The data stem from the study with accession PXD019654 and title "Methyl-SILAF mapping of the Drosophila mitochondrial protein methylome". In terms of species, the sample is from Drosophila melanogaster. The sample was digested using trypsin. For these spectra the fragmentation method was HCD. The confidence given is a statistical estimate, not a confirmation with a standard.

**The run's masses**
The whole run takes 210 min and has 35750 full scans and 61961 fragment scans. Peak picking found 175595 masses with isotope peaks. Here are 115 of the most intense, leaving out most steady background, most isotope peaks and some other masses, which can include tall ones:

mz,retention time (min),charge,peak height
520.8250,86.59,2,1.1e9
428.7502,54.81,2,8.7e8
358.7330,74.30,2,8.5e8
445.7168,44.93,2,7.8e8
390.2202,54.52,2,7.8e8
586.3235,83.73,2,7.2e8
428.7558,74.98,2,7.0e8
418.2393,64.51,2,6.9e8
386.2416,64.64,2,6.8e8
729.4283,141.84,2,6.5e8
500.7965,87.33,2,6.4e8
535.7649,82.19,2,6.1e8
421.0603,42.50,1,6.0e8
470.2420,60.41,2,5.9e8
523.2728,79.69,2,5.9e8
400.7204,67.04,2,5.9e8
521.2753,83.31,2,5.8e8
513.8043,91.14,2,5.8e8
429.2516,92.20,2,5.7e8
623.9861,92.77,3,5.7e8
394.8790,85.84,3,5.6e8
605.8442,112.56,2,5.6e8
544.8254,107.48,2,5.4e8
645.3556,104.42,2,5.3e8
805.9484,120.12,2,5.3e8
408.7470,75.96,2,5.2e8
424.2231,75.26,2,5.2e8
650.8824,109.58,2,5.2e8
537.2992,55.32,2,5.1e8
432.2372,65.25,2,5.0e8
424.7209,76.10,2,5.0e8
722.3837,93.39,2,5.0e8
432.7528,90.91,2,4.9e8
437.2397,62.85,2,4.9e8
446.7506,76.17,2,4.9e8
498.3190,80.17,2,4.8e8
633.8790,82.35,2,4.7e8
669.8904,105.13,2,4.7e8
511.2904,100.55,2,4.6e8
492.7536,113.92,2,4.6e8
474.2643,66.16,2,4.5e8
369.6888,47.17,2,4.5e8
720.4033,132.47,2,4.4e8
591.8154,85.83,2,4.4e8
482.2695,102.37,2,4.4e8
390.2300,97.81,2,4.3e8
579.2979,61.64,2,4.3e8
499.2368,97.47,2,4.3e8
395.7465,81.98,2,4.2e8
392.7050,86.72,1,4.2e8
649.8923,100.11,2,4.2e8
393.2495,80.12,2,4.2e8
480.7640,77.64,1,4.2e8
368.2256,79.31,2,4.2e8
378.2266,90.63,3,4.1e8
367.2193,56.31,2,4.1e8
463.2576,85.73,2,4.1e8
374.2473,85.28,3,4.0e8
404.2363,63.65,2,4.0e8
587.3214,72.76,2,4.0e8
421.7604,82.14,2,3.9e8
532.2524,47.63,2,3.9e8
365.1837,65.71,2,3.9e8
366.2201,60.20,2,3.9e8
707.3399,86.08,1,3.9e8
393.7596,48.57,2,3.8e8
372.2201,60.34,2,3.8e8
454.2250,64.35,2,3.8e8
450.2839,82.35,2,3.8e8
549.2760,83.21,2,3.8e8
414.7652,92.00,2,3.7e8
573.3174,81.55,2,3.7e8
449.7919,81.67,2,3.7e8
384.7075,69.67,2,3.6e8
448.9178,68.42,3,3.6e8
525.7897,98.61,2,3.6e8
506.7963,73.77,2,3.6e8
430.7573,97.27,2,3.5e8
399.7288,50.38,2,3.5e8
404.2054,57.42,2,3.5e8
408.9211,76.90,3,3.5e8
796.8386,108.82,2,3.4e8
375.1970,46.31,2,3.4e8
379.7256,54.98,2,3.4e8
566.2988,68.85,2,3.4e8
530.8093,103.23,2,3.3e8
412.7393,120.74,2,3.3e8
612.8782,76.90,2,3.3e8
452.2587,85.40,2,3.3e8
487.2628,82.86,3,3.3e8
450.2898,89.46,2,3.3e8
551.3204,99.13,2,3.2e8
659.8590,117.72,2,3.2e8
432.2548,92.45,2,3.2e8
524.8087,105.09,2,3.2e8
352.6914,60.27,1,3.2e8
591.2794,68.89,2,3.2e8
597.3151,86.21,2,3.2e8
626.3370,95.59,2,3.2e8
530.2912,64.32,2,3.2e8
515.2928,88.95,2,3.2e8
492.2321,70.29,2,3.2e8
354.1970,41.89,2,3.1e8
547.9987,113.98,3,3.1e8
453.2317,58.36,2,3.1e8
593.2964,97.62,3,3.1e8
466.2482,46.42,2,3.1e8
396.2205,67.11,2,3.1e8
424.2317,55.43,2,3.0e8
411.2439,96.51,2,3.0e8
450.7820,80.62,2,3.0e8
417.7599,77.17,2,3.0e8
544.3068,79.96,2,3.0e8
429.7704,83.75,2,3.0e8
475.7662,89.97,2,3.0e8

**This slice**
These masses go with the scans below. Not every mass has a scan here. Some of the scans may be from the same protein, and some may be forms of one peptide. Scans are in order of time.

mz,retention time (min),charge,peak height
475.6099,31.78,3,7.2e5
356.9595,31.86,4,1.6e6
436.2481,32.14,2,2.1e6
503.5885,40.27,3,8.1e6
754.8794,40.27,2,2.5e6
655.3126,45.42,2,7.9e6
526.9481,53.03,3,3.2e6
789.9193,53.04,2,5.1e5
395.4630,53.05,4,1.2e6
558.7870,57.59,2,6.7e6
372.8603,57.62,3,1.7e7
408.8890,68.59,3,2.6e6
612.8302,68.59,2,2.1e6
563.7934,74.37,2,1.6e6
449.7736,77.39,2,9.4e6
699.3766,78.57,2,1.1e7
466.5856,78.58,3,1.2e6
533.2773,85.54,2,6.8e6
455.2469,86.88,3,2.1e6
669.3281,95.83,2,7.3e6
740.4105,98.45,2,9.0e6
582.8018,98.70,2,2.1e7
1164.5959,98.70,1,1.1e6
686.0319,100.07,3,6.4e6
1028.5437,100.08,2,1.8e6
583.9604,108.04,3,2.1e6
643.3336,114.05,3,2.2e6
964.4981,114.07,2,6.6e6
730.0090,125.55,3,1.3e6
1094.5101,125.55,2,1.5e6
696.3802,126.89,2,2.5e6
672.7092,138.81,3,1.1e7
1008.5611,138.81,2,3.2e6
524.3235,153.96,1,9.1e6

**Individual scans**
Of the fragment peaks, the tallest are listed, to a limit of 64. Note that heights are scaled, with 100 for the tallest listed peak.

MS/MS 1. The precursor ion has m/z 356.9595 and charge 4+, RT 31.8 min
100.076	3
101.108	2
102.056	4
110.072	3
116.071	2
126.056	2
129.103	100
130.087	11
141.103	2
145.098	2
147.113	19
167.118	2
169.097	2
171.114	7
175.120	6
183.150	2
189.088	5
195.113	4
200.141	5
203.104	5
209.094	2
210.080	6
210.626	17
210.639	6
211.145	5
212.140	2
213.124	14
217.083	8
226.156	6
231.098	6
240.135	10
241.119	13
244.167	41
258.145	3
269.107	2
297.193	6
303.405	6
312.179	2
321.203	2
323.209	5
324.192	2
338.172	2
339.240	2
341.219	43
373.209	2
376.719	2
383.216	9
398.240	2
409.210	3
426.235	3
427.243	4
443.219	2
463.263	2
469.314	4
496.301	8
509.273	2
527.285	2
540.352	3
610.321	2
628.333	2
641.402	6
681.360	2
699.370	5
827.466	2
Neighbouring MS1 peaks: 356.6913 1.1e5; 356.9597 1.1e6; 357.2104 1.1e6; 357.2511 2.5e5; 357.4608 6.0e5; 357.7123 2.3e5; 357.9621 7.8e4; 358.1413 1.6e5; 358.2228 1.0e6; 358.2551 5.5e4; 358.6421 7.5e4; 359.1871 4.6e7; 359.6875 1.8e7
Peptide: KEPAKTETAKPPK
Confidence: 0.98
Explained peaks:
147.113  y1 +K
244.167  y2 +P
341.219  y3 +P
171.114  y3++
469.314  y4 +K
540.352  y5 +A
641.402  y6 +T
321.203  y6++
258.145  b2 +KE
426.235  b4 +PA
129.103  y1-H2O
130.087  y1-NH3
226.156  y2-H2O
323.209  y3-H2O
324.192  y3-NH3
376.719  y7-H2O++
427.243  y8-H2O++
240.135  b2-H2O
241.119  b2-NH3
338.172  b3-NH3
169.097  b3-H2O++
409.210  b4-NH3
101.108  a1
398.240  a4
297.193  int(PAK)
527.285  int(PAKTE)
628.333  int(PAKTET)
102.056  imm(E)

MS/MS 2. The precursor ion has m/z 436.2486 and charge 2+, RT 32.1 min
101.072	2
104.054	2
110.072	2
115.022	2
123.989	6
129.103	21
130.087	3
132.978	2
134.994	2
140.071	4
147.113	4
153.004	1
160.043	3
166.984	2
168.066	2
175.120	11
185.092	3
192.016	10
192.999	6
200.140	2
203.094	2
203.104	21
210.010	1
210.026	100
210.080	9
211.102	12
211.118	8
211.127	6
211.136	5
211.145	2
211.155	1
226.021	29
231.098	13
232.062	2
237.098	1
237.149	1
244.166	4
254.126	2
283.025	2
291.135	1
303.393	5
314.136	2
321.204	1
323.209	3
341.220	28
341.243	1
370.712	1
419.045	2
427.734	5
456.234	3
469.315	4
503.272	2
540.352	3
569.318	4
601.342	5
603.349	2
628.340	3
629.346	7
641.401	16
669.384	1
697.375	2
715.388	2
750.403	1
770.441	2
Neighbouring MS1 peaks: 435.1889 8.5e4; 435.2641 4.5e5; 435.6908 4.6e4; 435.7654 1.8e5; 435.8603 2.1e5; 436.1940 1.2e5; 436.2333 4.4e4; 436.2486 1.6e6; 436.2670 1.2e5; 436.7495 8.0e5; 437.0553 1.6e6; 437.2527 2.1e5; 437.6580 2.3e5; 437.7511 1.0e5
Compared with scan 1, this peptide measures about 553.33 Da lighter. Shared peaks include scan 1's y1, y2, y3, y4, y5, y6 and y6++.
Peptide: TETAKPPK
Confidence: 0.99
Explained peaks:
147.113  y1 +K
244.166  y2 +P
341.220  y3 +P
469.315  y4 +K
540.352  y5 +A
641.401  y6 +T
321.204  y6++
770.441  y7 +E
231.098  b2 +TE
129.103  y1-H2O
130.087  y1-NH3
323.209  y3-H2O
314.136  b3-H2O
203.104  a2
427.734  precursor-NH3++

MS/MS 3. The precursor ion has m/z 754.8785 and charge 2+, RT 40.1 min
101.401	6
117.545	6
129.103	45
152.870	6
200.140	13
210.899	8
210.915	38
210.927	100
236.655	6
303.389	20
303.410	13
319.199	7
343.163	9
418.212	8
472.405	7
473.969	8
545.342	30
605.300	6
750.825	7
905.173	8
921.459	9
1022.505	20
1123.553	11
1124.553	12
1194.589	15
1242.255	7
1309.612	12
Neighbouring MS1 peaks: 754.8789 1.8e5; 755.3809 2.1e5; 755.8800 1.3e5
Peptide: AKDATTTEAATETAK
Confidence: 0.90
Explained peaks:
319.199  y3 +TAK
921.459  y9
1022.505  y10 +T
1123.553  y11 +T
1194.589  y12 +A
1309.612  y13 +D
200.140  b2 +AK
129.103  y1-H2O
1124.553  y11 M+1

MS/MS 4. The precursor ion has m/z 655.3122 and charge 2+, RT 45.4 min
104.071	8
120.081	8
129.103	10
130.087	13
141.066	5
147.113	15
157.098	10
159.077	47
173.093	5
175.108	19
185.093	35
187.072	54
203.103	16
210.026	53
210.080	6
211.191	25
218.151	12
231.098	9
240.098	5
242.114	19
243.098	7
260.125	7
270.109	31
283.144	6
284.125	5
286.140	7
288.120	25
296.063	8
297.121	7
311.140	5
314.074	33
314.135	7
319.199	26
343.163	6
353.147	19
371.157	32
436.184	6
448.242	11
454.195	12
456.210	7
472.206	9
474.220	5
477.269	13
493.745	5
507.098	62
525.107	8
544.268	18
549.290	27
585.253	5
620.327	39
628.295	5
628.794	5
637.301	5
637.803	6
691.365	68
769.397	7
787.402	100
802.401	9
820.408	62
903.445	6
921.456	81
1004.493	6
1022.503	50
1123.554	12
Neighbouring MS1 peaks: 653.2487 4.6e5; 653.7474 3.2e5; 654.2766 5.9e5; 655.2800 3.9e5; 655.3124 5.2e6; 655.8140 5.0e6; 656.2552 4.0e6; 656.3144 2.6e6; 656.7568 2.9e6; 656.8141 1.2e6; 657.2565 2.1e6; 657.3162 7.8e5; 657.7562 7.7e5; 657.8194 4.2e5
Against scan 3, this peptide measures about 199.13 Da lighter. Shared peaks include scan 3's y3, y9, y10 and y11.
Peptide: DATTTEAATETAK
Confidence: 0.99
Explained peaks:
147.113  y1 +K
218.151  y2 +A
319.199  y3 +T
448.242  y4 +E
549.290  y5 +T
620.327  y6 +A
691.365  y7 +A
820.408  y8 +E
921.456  y9 +T
1022.503  y10 +T
1123.554  y11 +T
187.072  b2 +DA
288.120  b3 +T
129.103  y1-H2O
130.087  y1-NH3
802.401  y8-H2O
903.445  y9-H2O
1004.493  y10-H2O
270.109  b3-H2O
371.157  b4-H2O
472.206  b5-H2O
159.077  a2
260.125  a3
173.093  int(AT)
175.108  int(TT-CO)
185.093  int(TT-H2O)
203.103  int(TT)
231.098  int(TE)

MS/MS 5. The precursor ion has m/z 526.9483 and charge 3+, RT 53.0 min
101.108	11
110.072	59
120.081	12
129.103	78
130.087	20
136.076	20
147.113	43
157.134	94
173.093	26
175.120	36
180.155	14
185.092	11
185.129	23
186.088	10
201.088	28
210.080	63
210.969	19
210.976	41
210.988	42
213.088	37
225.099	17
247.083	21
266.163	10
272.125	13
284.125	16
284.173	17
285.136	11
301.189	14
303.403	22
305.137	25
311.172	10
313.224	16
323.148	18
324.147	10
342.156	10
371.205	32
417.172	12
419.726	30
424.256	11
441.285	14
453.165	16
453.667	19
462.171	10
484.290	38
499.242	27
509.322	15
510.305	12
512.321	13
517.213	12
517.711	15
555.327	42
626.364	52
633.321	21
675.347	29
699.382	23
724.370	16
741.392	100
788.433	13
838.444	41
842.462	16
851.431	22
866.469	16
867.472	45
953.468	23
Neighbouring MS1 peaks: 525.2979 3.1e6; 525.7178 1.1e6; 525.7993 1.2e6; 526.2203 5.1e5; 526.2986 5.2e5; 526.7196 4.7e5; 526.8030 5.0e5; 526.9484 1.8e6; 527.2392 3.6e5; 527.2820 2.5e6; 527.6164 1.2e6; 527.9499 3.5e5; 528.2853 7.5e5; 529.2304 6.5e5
Peptide: KAIQANDPDAAISHK
Confidence: 0.99
Explained peaks:
147.113  y1 +K
284.173  y2 +H
371.205  y3 +S
484.290  y4 +I
555.327  y5 +A
313.224  b3 +KAI
441.285  b4 +Q
512.321  b5 +A
626.364  b6 +N
741.392  b7 +D
838.444  b8 +P
419.726  b8++
953.468  b9 +D
129.103  y1-H2O
130.087  y1-NH3
266.163  y2-H2O
424.256  b4-NH3
724.370  b7-NH3
101.108  a1
284.125  int(PDA)
110.072  imm(H)

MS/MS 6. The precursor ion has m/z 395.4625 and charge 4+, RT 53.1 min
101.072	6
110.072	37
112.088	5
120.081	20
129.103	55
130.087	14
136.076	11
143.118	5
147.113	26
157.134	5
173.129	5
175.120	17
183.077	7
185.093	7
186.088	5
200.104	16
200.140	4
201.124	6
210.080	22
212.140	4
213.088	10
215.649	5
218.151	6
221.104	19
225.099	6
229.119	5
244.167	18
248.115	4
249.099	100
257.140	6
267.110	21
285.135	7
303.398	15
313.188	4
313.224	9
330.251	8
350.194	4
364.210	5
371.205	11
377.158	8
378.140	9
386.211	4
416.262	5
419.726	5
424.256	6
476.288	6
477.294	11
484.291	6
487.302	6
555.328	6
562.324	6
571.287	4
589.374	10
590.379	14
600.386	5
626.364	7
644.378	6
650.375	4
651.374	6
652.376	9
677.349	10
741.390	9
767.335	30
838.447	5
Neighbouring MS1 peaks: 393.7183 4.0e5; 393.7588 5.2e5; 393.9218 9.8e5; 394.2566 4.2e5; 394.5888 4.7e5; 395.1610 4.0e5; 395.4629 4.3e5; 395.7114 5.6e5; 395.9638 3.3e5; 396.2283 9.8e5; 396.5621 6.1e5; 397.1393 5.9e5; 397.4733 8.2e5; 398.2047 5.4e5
Same neutral mass as scan 5, at another charge and at about the same time. The peaks in common include that scan's b6, b7, b8, b8++, y1, y3, y4 and y5.
Peptide: KAIQANDPDAAISHK
Confidence: 0.99
Explained peaks:
147.113  y1 +K
371.205  y3 +SH
484.291  y4 +I
555.328  y5 +A
200.140  b2 +KA
313.224  b3 +I
626.364  b6 +QAN
741.390  b7 +D
838.447  b8 +P
419.726  b8++
129.103  y1-H2O
130.087  y1-NH3
424.256  b4-NH3
212.140  b4-H2O++
313.188  int(AIQ)
101.072  imm(Q)
110.072  imm(H)

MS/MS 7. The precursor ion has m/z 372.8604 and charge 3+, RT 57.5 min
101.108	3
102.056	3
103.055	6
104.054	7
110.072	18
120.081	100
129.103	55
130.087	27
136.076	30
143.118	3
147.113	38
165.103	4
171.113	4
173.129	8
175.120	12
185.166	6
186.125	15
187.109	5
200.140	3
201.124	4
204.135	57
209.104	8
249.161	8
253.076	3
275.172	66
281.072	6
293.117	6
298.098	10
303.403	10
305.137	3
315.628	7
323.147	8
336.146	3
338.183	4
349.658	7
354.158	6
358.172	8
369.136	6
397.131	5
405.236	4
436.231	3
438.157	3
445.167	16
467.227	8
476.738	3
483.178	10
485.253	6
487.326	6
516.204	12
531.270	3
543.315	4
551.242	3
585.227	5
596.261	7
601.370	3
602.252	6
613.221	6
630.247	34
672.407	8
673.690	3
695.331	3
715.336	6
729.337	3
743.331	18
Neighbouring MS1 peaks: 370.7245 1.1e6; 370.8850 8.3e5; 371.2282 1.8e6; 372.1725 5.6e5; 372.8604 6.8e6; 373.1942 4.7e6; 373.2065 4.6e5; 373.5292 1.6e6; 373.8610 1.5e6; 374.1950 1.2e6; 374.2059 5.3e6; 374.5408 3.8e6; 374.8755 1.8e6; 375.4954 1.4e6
Peptide: FC(cam)HANIVAGK
Confidence: 0.99
Explained peaks:
147.113  y1 +K
204.135  y2 +G
275.172  y3 +A
487.326  y5 +IV
601.370  y6 +N
672.407  y7 +A
405.236  y8++ +H
485.253  y9++ +C(cam)
445.167  b3 +FC(cam)H
516.204  b4 +A
630.247  b5 +N
315.628  b5++
743.331  b6 +I
129.103  y1-H2O
130.087  y1-NH3
186.125  y2-H2O
187.109  y2-NH3
476.738  y9-NH3++
613.221  b5-NH3
602.252  a5
715.336  a6
143.118  int(VA-CO)
171.113  int(VA)
209.104  int(HA)
298.098  int(C(cam)H)
323.147  int(HAN)
369.136  int(C(cam)HA)
436.231  int(HANI)
483.178  int(C(cam)HAN)
101.108  imm(K)
110.072  imm(H)
120.081  imm(F)

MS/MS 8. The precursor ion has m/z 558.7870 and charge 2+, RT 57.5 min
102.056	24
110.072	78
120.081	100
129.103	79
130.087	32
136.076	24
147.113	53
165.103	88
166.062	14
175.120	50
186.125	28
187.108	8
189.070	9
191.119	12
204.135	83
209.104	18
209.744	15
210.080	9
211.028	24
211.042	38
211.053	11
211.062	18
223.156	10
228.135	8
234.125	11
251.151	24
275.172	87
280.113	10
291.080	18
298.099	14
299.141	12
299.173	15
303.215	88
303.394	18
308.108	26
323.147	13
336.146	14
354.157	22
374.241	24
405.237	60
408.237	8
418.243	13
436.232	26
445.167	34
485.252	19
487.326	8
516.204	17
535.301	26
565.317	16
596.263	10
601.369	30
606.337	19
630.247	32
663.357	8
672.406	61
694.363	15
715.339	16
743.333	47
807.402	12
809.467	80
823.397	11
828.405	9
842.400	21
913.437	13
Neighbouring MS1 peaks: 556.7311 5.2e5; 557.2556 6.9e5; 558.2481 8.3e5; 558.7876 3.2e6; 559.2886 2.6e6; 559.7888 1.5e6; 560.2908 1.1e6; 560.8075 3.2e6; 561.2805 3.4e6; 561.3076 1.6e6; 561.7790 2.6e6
Same neutral mass as scan 7, in a different charge state and at about the same time. Shared peaks include scan 7's y1, y2, y3, y5, y6, y7, y8++ and y9++.
Peptide: FC(cam)HANIVAGK
Confidence: 0.99
Explained peaks:
147.113  y1 +K
204.135  y2 +G
275.172  y3 +A
374.241  y4 +V
487.326  y5 +I
601.369  y6 +N
672.406  y7 +A
809.467  y8 +H
405.237  y8++
485.252  y9++ +C(cam)
308.108  b2 +FC(cam)
445.167  b3 +H
516.204  b4 +A
630.247  b5 +N
743.333  b6 +I
842.400  b7 +V
913.437  b8 +A
129.103  y1-H2O
130.087  y1-NH3
186.125  y2-H2O
187.108  y2-NH3
280.113  a2
715.339  a6
209.104  int(HA)
228.135  int(NI)
298.099  int(C(cam)H)
299.173  int(ANI)
323.147  int(HAN)
436.232  int(HANI)
110.072  imm(H)
120.081  imm(F)

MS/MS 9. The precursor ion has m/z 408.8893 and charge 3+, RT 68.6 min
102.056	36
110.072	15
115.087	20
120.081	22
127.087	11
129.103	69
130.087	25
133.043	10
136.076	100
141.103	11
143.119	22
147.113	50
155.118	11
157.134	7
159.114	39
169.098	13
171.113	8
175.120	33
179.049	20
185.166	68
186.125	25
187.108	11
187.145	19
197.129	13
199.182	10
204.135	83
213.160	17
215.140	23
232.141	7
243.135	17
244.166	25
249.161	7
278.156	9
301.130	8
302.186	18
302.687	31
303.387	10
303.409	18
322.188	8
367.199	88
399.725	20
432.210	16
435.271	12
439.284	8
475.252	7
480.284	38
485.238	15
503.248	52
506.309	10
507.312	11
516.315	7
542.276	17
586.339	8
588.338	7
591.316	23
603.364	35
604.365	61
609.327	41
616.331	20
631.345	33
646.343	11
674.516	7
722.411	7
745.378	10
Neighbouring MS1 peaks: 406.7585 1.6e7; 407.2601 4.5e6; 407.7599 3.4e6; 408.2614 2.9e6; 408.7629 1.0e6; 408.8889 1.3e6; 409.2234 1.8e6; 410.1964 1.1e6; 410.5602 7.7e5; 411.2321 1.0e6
Peptide: KSSEALEIYGK
Confidence: 0.99
Explained peaks:
147.113  y1 +K
204.135  y2 +G
367.199  y3 +Y
480.284  y4 +I
609.327  y5 +E
722.411  y6 +L
432.210  b4
503.248  b5 +A
616.331  b6 +L
745.378  b7 +E
129.103  y1-H2O
130.087  y1-NH3
186.125  y2-H2O
187.108  y2-NH3
591.316  y5-H2O
485.238  b5-H2O
475.252  a5
588.338  a6
102.056  imm(E)
136.076  imm(Y)

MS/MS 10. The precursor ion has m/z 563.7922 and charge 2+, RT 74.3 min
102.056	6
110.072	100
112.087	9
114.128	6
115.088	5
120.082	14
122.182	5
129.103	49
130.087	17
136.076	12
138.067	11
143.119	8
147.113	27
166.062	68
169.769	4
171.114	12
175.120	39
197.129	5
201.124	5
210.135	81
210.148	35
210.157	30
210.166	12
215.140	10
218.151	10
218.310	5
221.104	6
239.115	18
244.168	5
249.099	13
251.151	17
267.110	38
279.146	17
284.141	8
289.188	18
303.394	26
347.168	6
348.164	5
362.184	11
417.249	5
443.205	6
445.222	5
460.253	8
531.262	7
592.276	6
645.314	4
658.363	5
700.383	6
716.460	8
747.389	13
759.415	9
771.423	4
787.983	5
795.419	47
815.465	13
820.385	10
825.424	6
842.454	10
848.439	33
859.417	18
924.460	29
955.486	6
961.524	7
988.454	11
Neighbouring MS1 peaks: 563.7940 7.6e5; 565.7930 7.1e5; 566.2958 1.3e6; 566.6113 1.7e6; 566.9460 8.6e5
Peptide: (fo)-HLTTEIDAAK
Confidence: 0.90
Explained peaks:
147.113  y1 +K
218.151  y2 +A
289.188  y3 +A
747.389  y7
848.439  y8 +T
961.524  y9 +L
166.062  b1 +(fo)-H
279.146  b2 +L
129.103  y1-H2O
130.087  y1-NH3
201.124  y2-NH3
592.276  b5-H2O
820.385  b7-H2O
138.067  a1
251.151  a2
102.056  imm(E)
110.072  imm(H)

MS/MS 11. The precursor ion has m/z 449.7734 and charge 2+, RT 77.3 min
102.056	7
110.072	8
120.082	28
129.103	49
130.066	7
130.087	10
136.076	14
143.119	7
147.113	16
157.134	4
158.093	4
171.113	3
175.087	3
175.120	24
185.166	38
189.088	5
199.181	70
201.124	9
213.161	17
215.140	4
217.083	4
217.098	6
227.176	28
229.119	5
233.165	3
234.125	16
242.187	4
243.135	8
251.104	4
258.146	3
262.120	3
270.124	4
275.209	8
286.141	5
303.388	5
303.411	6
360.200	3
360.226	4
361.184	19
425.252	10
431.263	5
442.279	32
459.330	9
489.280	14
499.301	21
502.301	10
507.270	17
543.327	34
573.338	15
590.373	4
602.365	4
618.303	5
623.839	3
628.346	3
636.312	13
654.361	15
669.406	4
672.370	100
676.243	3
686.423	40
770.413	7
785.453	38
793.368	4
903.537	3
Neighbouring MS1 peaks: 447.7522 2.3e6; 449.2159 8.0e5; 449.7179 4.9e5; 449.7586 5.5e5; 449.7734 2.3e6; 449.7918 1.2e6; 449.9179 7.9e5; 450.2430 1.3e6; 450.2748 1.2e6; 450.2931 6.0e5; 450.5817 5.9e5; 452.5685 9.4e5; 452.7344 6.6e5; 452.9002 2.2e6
Peptide: ILETPGLR
Confidence: 0.99
Explained peaks:
175.120  y1 +R
442.279  y4 +PGL
543.327  y5 +T
672.370  y6 +E
785.453  y7 +L
227.176  b2 +IL
158.093  y1-NH3
425.252  y4-NH3
654.361  y6-H2O
199.181  a2
143.119  int(GL-CO)
171.113  int(GL)
215.140  int(LE-CO)
243.135  int(LE)
102.056  imm(E)

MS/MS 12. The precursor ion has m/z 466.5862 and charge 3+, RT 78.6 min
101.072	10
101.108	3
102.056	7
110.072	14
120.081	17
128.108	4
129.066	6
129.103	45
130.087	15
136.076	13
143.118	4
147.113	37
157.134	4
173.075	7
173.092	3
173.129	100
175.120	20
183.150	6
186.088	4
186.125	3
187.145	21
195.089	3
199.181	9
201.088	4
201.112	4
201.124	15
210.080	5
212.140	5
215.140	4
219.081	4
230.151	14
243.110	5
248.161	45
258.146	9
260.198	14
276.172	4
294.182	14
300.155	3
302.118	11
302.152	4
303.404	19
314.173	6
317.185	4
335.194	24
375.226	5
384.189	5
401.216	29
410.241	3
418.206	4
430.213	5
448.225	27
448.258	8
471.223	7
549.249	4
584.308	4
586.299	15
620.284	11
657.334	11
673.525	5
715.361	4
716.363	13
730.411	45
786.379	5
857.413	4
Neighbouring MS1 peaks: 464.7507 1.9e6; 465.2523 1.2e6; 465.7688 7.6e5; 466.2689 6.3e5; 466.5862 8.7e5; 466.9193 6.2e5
Peptide: ILNSLAEAGQPER
Confidence: 0.90
Explained peaks:
175.120  y1 +R
401.216  y3 +PE
201.112  y3++
586.299  y5 +GQ
657.334  y6 +A
786.379  y7 +E
857.413  y8 +A
384.189  y3-NH3
410.241  b4-H2O
199.181  a2
101.072  imm(Q)
102.056  imm(E)

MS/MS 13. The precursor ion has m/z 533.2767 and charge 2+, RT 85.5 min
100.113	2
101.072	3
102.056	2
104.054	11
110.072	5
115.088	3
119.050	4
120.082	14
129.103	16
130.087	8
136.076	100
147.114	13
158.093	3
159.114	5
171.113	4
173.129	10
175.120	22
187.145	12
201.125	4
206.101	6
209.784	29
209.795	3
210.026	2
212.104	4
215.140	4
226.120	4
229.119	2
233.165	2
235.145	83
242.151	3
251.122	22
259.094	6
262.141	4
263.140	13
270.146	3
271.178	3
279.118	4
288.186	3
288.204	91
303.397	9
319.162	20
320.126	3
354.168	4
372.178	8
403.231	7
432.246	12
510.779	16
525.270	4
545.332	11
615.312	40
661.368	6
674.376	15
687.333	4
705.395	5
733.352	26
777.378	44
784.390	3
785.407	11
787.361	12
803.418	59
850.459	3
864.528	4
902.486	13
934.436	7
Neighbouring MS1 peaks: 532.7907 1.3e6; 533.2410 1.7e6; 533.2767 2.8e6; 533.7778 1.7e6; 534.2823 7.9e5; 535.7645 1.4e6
Peptide: YVEELLGDK
Confidence: 0.90
Explained peaks:
147.114  y1 +K
262.141  y2 +D
319.162  y3 +G
432.246  y4 +L
545.332  y5 +L
674.376  y6 +E
803.418  y7 +E
902.486  y8 +V
263.140  b2 +YV
129.103  y1-H2O
130.087  y1-NH3
785.407  y7-H2O
235.145  a2
171.113  int(LG)
201.125  int(VE-CO)
229.119  int(VE)
259.094  int(EE)
354.168  int(EEL-H2O)
372.178  int(EEL)
102.056  imm(E)
136.076  imm(Y)
Another precursor seems to contribute: MFGDPDLDR, 2+, precursor 533.24. Ions: y1 175.120, b2 279.118, y3 403.231, y5 615.312, y7 787.361, y8 934.436

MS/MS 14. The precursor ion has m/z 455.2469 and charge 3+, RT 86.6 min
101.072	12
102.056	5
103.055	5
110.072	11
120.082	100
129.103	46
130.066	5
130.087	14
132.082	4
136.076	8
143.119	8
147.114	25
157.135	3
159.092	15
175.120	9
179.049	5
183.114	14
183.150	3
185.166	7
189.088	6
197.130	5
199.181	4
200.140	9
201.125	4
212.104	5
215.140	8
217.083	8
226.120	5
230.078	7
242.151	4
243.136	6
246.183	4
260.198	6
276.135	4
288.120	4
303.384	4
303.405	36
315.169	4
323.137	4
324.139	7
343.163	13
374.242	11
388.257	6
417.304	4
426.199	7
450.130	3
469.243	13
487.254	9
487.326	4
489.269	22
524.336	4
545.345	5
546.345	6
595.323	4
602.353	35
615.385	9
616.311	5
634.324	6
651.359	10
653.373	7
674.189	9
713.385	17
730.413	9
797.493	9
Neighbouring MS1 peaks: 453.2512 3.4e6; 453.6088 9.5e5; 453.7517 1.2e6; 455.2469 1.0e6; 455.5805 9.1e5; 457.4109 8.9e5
Peptide: AKDATFQLDNLK
Confidence: 0.99
Explained peaks:
147.114  y1 +K
260.198  y2 +L
374.242  y3 +N
489.269  y4 +D
602.353  y5 +L
730.413  y6 +Q
200.140  b2 +AK
315.169  b3 +D
487.254  b5 +AT
634.324  b6 +F
129.103  y1-H2O
130.087  y1-NH3
713.385  y6-NH3
183.114  b2-NH3
469.243  b5-H2O
616.311  b6-H2O
230.078  int(DN)
242.151  int(QL)
276.135  int(FQ)
288.120  int(DAT)
343.163  int(LDN)
101.072  imm(Q)
120.082  imm(F)

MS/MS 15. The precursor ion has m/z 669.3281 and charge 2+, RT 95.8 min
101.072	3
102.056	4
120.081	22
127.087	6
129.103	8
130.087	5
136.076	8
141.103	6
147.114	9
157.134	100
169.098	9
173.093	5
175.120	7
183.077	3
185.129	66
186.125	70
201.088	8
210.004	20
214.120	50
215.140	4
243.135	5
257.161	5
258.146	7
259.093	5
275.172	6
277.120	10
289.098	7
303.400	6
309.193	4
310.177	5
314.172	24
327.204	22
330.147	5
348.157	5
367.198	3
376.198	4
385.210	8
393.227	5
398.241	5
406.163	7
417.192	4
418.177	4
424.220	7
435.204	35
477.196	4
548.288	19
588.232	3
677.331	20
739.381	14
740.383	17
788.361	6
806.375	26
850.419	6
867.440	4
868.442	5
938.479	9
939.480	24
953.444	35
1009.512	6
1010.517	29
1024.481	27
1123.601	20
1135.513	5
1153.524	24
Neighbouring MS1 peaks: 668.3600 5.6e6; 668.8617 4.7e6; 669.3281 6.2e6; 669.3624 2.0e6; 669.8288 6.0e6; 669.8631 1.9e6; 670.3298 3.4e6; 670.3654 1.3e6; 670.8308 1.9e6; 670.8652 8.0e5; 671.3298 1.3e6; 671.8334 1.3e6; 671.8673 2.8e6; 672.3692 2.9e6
Peptide: AIEAFEEIC(cam)QK
Confidence: 0.99
Explained peaks:
147.114  y1 +K
275.172  y2 +Q
435.204  y3 +C(cam)
548.288  y4 +I
677.331  y5 +E
806.375  y6 +E
953.444  y7 +F
1024.481  y8 +A
1153.524  y9 +E
185.129  b2 +AI
314.172  b3 +E
385.210  b4 +A
129.103  y1-H2O
130.087  y1-NH3
257.161  y2-H2O
258.146  y2-NH3
417.192  y3-H2O
418.177  y3-NH3
788.361  y6-H2O
1135.513  y9-H2O
367.198  b4-H2O
157.134  a2
173.093  int(EA-CO)
183.077  int(EA-H2O)
201.088  int(EA)
215.140  int(IE-CO)
243.135  int(IE)
259.093  int(EE)
277.120  int(FE)
289.098  int(C(cam)Q)
330.147  int(EAF-H2O)
348.157  int(EAF)
406.163  int(FEE)
477.196  int(EAFE)
101.072  imm(Q)
102.056  imm(E)
120.081  imm(F)

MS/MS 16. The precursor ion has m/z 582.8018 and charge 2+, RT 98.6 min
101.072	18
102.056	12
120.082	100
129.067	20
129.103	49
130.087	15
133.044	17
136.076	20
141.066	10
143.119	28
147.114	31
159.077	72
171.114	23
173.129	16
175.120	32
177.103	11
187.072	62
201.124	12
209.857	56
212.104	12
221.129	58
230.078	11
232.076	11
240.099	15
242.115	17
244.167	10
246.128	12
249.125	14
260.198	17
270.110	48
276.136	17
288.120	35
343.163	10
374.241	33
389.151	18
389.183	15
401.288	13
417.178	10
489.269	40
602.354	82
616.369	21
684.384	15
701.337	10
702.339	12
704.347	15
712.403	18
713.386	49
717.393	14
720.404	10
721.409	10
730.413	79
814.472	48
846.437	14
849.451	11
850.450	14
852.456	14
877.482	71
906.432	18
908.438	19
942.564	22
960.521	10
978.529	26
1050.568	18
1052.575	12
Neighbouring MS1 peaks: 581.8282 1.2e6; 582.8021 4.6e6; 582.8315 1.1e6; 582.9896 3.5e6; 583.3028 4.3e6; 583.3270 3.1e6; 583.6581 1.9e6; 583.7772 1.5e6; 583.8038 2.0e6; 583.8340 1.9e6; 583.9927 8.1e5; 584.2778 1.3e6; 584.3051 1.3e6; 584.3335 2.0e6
Against scan 14, this peptide measures about 199.13 Da lighter. Recurring here: scan 14's y1, y2, y3, y4, y5 and y6. Shifted by that mass: that scan's b5 to 288.120 (b3 here).
Peptide: DATFQLDNLK
Confidence: 0.99
Explained peaks:
147.114  y1 +K
260.198  y2 +L
374.241  y3 +N
489.269  y4 +D
602.354  y5 +L
730.413  y6 +Q
877.482  y7 +F
978.529  y8 +T
187.072  b2 +DA
288.120  b3 +T
129.103  y1-H2O
130.087  y1-NH3
712.403  y6-H2O
713.386  y6-NH3
960.521  y8-H2O
270.110  b3-H2O
417.178  b4-H2O
159.077  a2
221.129  int(TF-CO)
230.078  int(DN)
249.125  int(TF)
276.136  int(FQ)
343.163  int(LDN)
101.072  imm(Q)
120.082  imm(F)

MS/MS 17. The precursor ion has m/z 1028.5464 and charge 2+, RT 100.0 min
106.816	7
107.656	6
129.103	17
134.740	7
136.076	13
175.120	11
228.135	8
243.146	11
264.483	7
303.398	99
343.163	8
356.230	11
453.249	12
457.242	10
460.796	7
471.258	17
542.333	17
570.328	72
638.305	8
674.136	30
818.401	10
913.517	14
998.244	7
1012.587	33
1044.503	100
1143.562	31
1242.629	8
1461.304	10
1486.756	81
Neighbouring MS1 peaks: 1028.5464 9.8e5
Peptide: KNIDVPFVVPETQNEQAK
Confidence: 0.90
Explained peaks:
818.401  y7
1044.503  y9 +PE
1143.562  y10 +V
1242.629  y11 +V
1486.756  y13 +PF
243.146  b2 +KN
356.230  b3 +I
471.258  b4 +D
570.328  b5 +V
913.517  b8 +PFV
1012.587  b9 +V
129.103  y1-H2O
457.242  y4-H2O
453.249  b4-H2O
542.333  a5
228.135  int(NI)
343.163  int(NID)

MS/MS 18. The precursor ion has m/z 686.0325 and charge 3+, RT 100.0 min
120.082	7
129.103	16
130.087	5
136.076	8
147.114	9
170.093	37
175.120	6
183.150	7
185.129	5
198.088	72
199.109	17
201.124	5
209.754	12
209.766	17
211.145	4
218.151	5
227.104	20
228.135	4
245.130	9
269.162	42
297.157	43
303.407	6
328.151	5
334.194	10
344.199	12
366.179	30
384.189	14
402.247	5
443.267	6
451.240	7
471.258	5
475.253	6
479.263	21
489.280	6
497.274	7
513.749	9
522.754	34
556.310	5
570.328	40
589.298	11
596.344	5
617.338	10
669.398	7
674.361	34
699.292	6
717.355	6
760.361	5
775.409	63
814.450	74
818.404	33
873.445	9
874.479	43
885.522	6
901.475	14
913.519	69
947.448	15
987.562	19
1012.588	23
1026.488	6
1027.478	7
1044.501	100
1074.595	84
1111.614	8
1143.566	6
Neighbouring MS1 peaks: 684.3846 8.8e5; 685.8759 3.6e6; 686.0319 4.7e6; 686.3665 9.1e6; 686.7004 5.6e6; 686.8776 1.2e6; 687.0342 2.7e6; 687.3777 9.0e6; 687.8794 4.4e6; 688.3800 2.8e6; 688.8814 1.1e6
The same neutral mass as scan 17, at another charge and at about the same time. Recurring here: scan 17's b4, b5, b8, b9, y7, y9 and y10.
Peptide: KNIDVPFVVPETQNEQAK
Confidence: 0.99
Explained peaks:
147.114  y1 +K
218.151  y2 +A
475.253  y4 +EQ
589.298  y5 +N
717.355  y6 +Q
818.404  y7 +T
947.448  y8 +E
1044.501  y9 +P
522.754  y9++
1143.566  y10 +V
471.258  b4
570.328  b5 +V
334.194  b6++ +P
814.450  b7 +F
913.519  b8 +V
1012.588  b9 +V
129.103  y1-H2O
130.087  y1-NH3
201.124  y2-NH3
1026.488  y9-H2O
1027.478  y9-NH3
513.749  y9-H2O++
443.267  a4
885.522  a8
328.151  int(PET)
344.199  int(VPF)
120.082  imm(F)

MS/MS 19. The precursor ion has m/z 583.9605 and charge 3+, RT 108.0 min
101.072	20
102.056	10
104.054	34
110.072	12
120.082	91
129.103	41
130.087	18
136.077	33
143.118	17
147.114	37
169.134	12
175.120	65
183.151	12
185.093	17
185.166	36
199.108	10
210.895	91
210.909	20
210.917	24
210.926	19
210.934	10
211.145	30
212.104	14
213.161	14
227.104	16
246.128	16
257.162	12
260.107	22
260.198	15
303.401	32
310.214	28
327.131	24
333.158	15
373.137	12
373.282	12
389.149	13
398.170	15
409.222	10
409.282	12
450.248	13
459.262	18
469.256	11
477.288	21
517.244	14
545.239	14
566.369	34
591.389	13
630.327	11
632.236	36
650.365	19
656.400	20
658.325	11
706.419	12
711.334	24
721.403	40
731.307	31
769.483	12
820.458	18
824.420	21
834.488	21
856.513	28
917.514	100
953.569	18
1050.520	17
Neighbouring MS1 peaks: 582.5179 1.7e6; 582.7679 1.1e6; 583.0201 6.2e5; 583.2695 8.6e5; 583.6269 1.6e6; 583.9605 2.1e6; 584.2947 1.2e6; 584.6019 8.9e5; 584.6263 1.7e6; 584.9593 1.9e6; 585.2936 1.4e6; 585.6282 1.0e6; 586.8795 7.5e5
Peptide: MQEENVTPNDAFLLK isolated at M+1
Confidence: 0.99
Explained peaks:
147.114  y1 +K
260.198  y2 +L
373.282  y3 +L
591.389  y5 +AF
706.419  y6 +D
820.458  y7 +N
917.514  y8 +P
459.262  y8++
260.107  b2 +MQ
389.149  b3 +E
632.236  b5 +EN
731.307  b6 +V
129.103  y1-H2O
130.087  y1-NH3
327.131  int(PND)
373.137  int(EEN)
398.170  int(PNDA)
545.239  int(PNDAF)
658.325  int(PNDAFL)
101.072  imm(Q)
102.056  imm(E)
104.054  imm(M)
120.082  imm(F)

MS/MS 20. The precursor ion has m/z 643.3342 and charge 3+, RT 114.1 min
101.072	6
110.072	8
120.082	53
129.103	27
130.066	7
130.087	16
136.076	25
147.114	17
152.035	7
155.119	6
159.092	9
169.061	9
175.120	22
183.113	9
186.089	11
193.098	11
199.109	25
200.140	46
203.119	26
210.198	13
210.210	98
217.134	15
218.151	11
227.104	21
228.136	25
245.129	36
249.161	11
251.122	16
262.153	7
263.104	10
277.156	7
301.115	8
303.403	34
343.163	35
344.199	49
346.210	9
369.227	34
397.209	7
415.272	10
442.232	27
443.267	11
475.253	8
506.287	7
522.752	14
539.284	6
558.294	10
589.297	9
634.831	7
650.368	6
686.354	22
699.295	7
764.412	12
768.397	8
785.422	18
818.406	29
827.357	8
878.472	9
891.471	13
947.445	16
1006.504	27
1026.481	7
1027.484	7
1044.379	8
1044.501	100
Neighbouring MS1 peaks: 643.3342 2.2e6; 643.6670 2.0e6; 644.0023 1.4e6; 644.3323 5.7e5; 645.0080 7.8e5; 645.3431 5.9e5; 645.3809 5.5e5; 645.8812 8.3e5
Relative to scan 18, the neutral mass is about 128.09 Da lighter. The peaks in common include that scan's y1, y2, y4, y5, y7, y8, y9 and y9++. Shifted by that mass: that scan's b4 to 343.163 (b3 here), b5 to 442.232 (b4 here), b7 to 686.354 (b6 here), b8 to 785.422 (b7 here).
Peptide: NIDVPFVVPETQNEQAK
Confidence: 0.99
Explained peaks:
147.114  y1 +K
218.151  y2 +A
346.210  y3 +Q
475.253  y4 +E
589.297  y5 +N
818.406  y7 +TQ
947.445  y8 +E
1044.501  y9 +P
522.752  y9++
228.136  b2 +NI
343.163  b3 +D
442.232  b4 +V
539.284  b5 +P
686.354  b6 +F
785.422  b7 +V
129.103  y1-H2O
130.087  y1-NH3
1026.481  y9-H2O
768.397  b7-NH3
200.140  a2
199.109  int(PE-CO)
217.134  int(PF-CO)
227.104  int(PE)
245.129  int(PF)
344.199  int(VPF)
443.267  int(VPFV)
699.295  int(PETQNE)
101.072  imm(Q)
120.082  imm(F)
1027.484  y9-H2O M+1

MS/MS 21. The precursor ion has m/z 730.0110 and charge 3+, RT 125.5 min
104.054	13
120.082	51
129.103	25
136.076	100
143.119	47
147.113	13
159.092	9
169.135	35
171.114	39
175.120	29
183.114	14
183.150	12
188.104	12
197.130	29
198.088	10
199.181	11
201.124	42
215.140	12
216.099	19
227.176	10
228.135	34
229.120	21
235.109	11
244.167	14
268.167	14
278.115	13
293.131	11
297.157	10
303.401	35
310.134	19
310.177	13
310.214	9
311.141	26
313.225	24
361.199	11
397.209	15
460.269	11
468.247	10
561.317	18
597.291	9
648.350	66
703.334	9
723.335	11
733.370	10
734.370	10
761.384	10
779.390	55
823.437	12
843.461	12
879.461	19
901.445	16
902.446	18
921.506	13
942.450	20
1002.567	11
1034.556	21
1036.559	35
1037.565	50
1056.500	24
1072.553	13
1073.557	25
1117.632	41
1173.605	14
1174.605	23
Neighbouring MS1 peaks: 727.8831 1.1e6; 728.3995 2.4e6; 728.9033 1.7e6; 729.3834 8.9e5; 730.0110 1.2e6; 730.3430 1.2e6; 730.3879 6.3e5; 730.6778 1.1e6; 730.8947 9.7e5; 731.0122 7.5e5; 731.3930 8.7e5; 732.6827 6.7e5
Peptide: EVPVAEAEGSYNYMSTVWR
Confidence: 0.98
Explained peaks:
175.120  y1 +R
361.199  y2 +W
460.269  y3 +V
561.317  y4 +T
648.350  y5 +S
779.390  y6 +M
942.450  y7 +Y
1056.500  y8 +N
229.120  b2 +EV
761.384  y6-H2O
201.124  a2
268.167  int(PVA)
397.209  int(PVAE)
468.247  int(PVAEA)
597.291  int(PVAEAE)
104.054  imm(M)
136.076  imm(Y)
159.092  imm(W)

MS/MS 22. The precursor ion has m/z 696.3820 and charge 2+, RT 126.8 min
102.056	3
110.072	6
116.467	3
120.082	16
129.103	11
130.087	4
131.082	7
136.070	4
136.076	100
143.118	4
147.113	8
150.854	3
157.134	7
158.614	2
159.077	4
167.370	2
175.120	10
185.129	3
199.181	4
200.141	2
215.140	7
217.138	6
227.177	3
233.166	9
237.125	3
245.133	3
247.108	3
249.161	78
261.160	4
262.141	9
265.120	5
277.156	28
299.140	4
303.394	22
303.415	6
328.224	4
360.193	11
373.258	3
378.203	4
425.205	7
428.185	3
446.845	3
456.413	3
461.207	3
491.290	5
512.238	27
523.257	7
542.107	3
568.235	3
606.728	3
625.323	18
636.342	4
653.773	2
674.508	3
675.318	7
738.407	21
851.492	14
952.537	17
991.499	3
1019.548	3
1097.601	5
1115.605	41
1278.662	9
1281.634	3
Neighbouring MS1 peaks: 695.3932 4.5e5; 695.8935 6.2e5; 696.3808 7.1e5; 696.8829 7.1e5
Peptide: IYYTLLLSYDK
Confidence: 0.99
Explained peaks:
147.113  y1 +K
262.141  y2 +D
425.205  y3 +Y
512.238  y4 +S
625.323  y5 +L
738.407  y6 +L
851.492  y7 +L
952.537  y8 +T
1115.605  y9 +Y
1278.662  y10 +Y
277.156  b2 +IY
129.103  y1-H2O
130.087  y1-NH3
1097.601  y9-H2O
523.257  b4-H2O
636.342  b5-H2O
249.161  a2
199.181  int(LL-CO)
215.140  int(TL)
227.177  int(LL)
237.125  int(YT-CO)
247.108  int(YT-H2O)
265.120  int(YT)
328.224  int(TLL)
360.193  int(YTL-H2O)
378.203  int(YTL)
428.185  int(YYT)
491.290  int(YTLL)
136.076  imm(Y)

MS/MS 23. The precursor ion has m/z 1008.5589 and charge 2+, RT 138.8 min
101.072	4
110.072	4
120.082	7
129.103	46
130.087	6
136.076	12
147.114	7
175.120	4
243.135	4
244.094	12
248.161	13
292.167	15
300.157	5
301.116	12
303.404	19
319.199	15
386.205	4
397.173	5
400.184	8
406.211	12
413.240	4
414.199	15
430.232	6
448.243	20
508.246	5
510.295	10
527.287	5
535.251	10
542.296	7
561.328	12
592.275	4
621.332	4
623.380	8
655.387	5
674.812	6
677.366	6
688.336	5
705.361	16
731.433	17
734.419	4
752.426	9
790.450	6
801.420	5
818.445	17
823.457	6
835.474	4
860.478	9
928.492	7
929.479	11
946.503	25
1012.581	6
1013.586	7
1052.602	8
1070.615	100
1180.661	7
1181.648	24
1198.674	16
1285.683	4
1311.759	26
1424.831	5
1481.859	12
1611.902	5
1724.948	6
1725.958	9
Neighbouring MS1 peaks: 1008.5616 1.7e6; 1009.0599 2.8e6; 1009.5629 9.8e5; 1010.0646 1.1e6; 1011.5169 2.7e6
Peptide: YKNEGLLQPLEGLIEATK
Confidence: 0.99
Explained peaks:
147.114  y1 +K
248.161  y2 +T
319.199  y3 +A
448.243  y4 +E
561.328  y5 +I
731.433  y7 +GL
860.478  y8 +E
1070.615  y10 +PL
1198.674  y11 +Q
1311.759  y12 +L
1424.831  y13 +L
1481.859  y14 +G
1724.948  y16 +NE
292.167  b2 +YK
406.211  b3 +N
535.251  b4 +E
592.275  b5 +G
705.361  b6 +L
818.445  b7 +L
946.503  b8 +Q
1285.683  b11 +PLE
129.103  y1-H2O
130.087  y1-NH3
430.232  y4-H2O
1052.602  y10-H2O
1180.661  y11-H2O
1181.648  y11-NH3
688.336  b6-NH3
801.420  b7-NH3
928.492  b8-H2O
929.479  b8-NH3
677.366  a6
790.450  a7
243.135  int(LE)
244.094  int(NE)
300.157  int(EGL)
301.116  int(NEG)
413.240  int(EGLL)
414.199  int(NEGL)
510.295  int(PLEGL)
623.380  int(PLEGLI)
101.072  imm(Q)
136.076  imm(Y)
1725.958  y16 M+1

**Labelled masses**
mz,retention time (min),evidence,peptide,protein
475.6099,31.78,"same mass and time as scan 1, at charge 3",KEPAKTETAKPPK,bsf
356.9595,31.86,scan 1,KEPAKTETAKPPK,bsf
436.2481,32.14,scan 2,TETAKPPK,bsf
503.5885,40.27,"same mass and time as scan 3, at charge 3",AKDATTTEAATETAK,bsf
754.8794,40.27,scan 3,AKDATTTEAATETAK,bsf
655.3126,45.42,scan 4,DATTTEAATETAK,bsf
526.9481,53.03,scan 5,KAIQANDPDAAISHK,bsf
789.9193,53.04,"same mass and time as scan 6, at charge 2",KAIQANDPDAAISHK,bsf
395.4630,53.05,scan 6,KAIQANDPDAAISHK,bsf
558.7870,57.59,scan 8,FC(cam)HANIVAGK,bsf
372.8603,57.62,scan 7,FC(cam)HANIVAGK,bsf
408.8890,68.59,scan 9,KSSEALEIYGK,bsf
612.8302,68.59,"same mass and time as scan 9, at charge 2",KSSEALEIYGK,bsf
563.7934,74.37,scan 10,(fo)-HLTTEIDAAK,bsf
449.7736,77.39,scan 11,ILETPGLR,bsf
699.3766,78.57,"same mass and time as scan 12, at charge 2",ILNSLAEAGQPER,bsf
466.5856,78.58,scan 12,ILNSLAEAGQPER,bsf
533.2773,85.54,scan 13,YVEELLGDK,bsf
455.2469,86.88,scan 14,AKDATFQLDNLK,bsf
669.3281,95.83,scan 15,AIEAFEEIC(cam)QK,bsf
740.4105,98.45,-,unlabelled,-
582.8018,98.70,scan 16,DATFQLDNLK,bsf
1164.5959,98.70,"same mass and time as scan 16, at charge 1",DATFQLDNLK,bsf
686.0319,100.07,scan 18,KNIDVPFVVPETQNEQAK,bsf
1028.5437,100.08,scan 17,KNIDVPFVVPETQNEQAK,bsf
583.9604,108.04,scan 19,MQEENVTPNDAFLLK isolated at M+1,bsf
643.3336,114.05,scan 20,NIDVPFVVPETQNEQAK,bsf
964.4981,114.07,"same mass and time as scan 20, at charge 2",NIDVPFVVPETQNEQAK,bsf
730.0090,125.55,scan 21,EVPVAEAEGSYNYMSTVWR,bsf
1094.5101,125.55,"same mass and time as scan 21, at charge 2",EVPVAEAEGSYNYMSTVWR,bsf
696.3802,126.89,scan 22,IYYTLLLSYDK,bsf
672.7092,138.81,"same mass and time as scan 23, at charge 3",YKNEGLLQPLEGLIEATK,bsf
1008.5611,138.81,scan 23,YKNEGLLQPLEGLIEATK,bsf
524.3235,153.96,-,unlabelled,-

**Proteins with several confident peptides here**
- Scans 1, 2, 3, 4, 5, 6, 7, 8, 9, 10, 11, 12, 13, 14, 15, 16, 17, 18, 19, 20, 21, 22 and 23: 20 peptides of Leucine-rich PPR motif-containing protein, mitochondrial (bsf, Q9VJ86). These scans cover residues 725-735, 738-749, 776-807, 844-854, 913-920, 933-950, 960-970, 984-998, 1006-1023, 1029-1043, 1055-1067, 1077-1091, 1124-1132, 1177-1186 and 1193-1202 of its 1412 residues.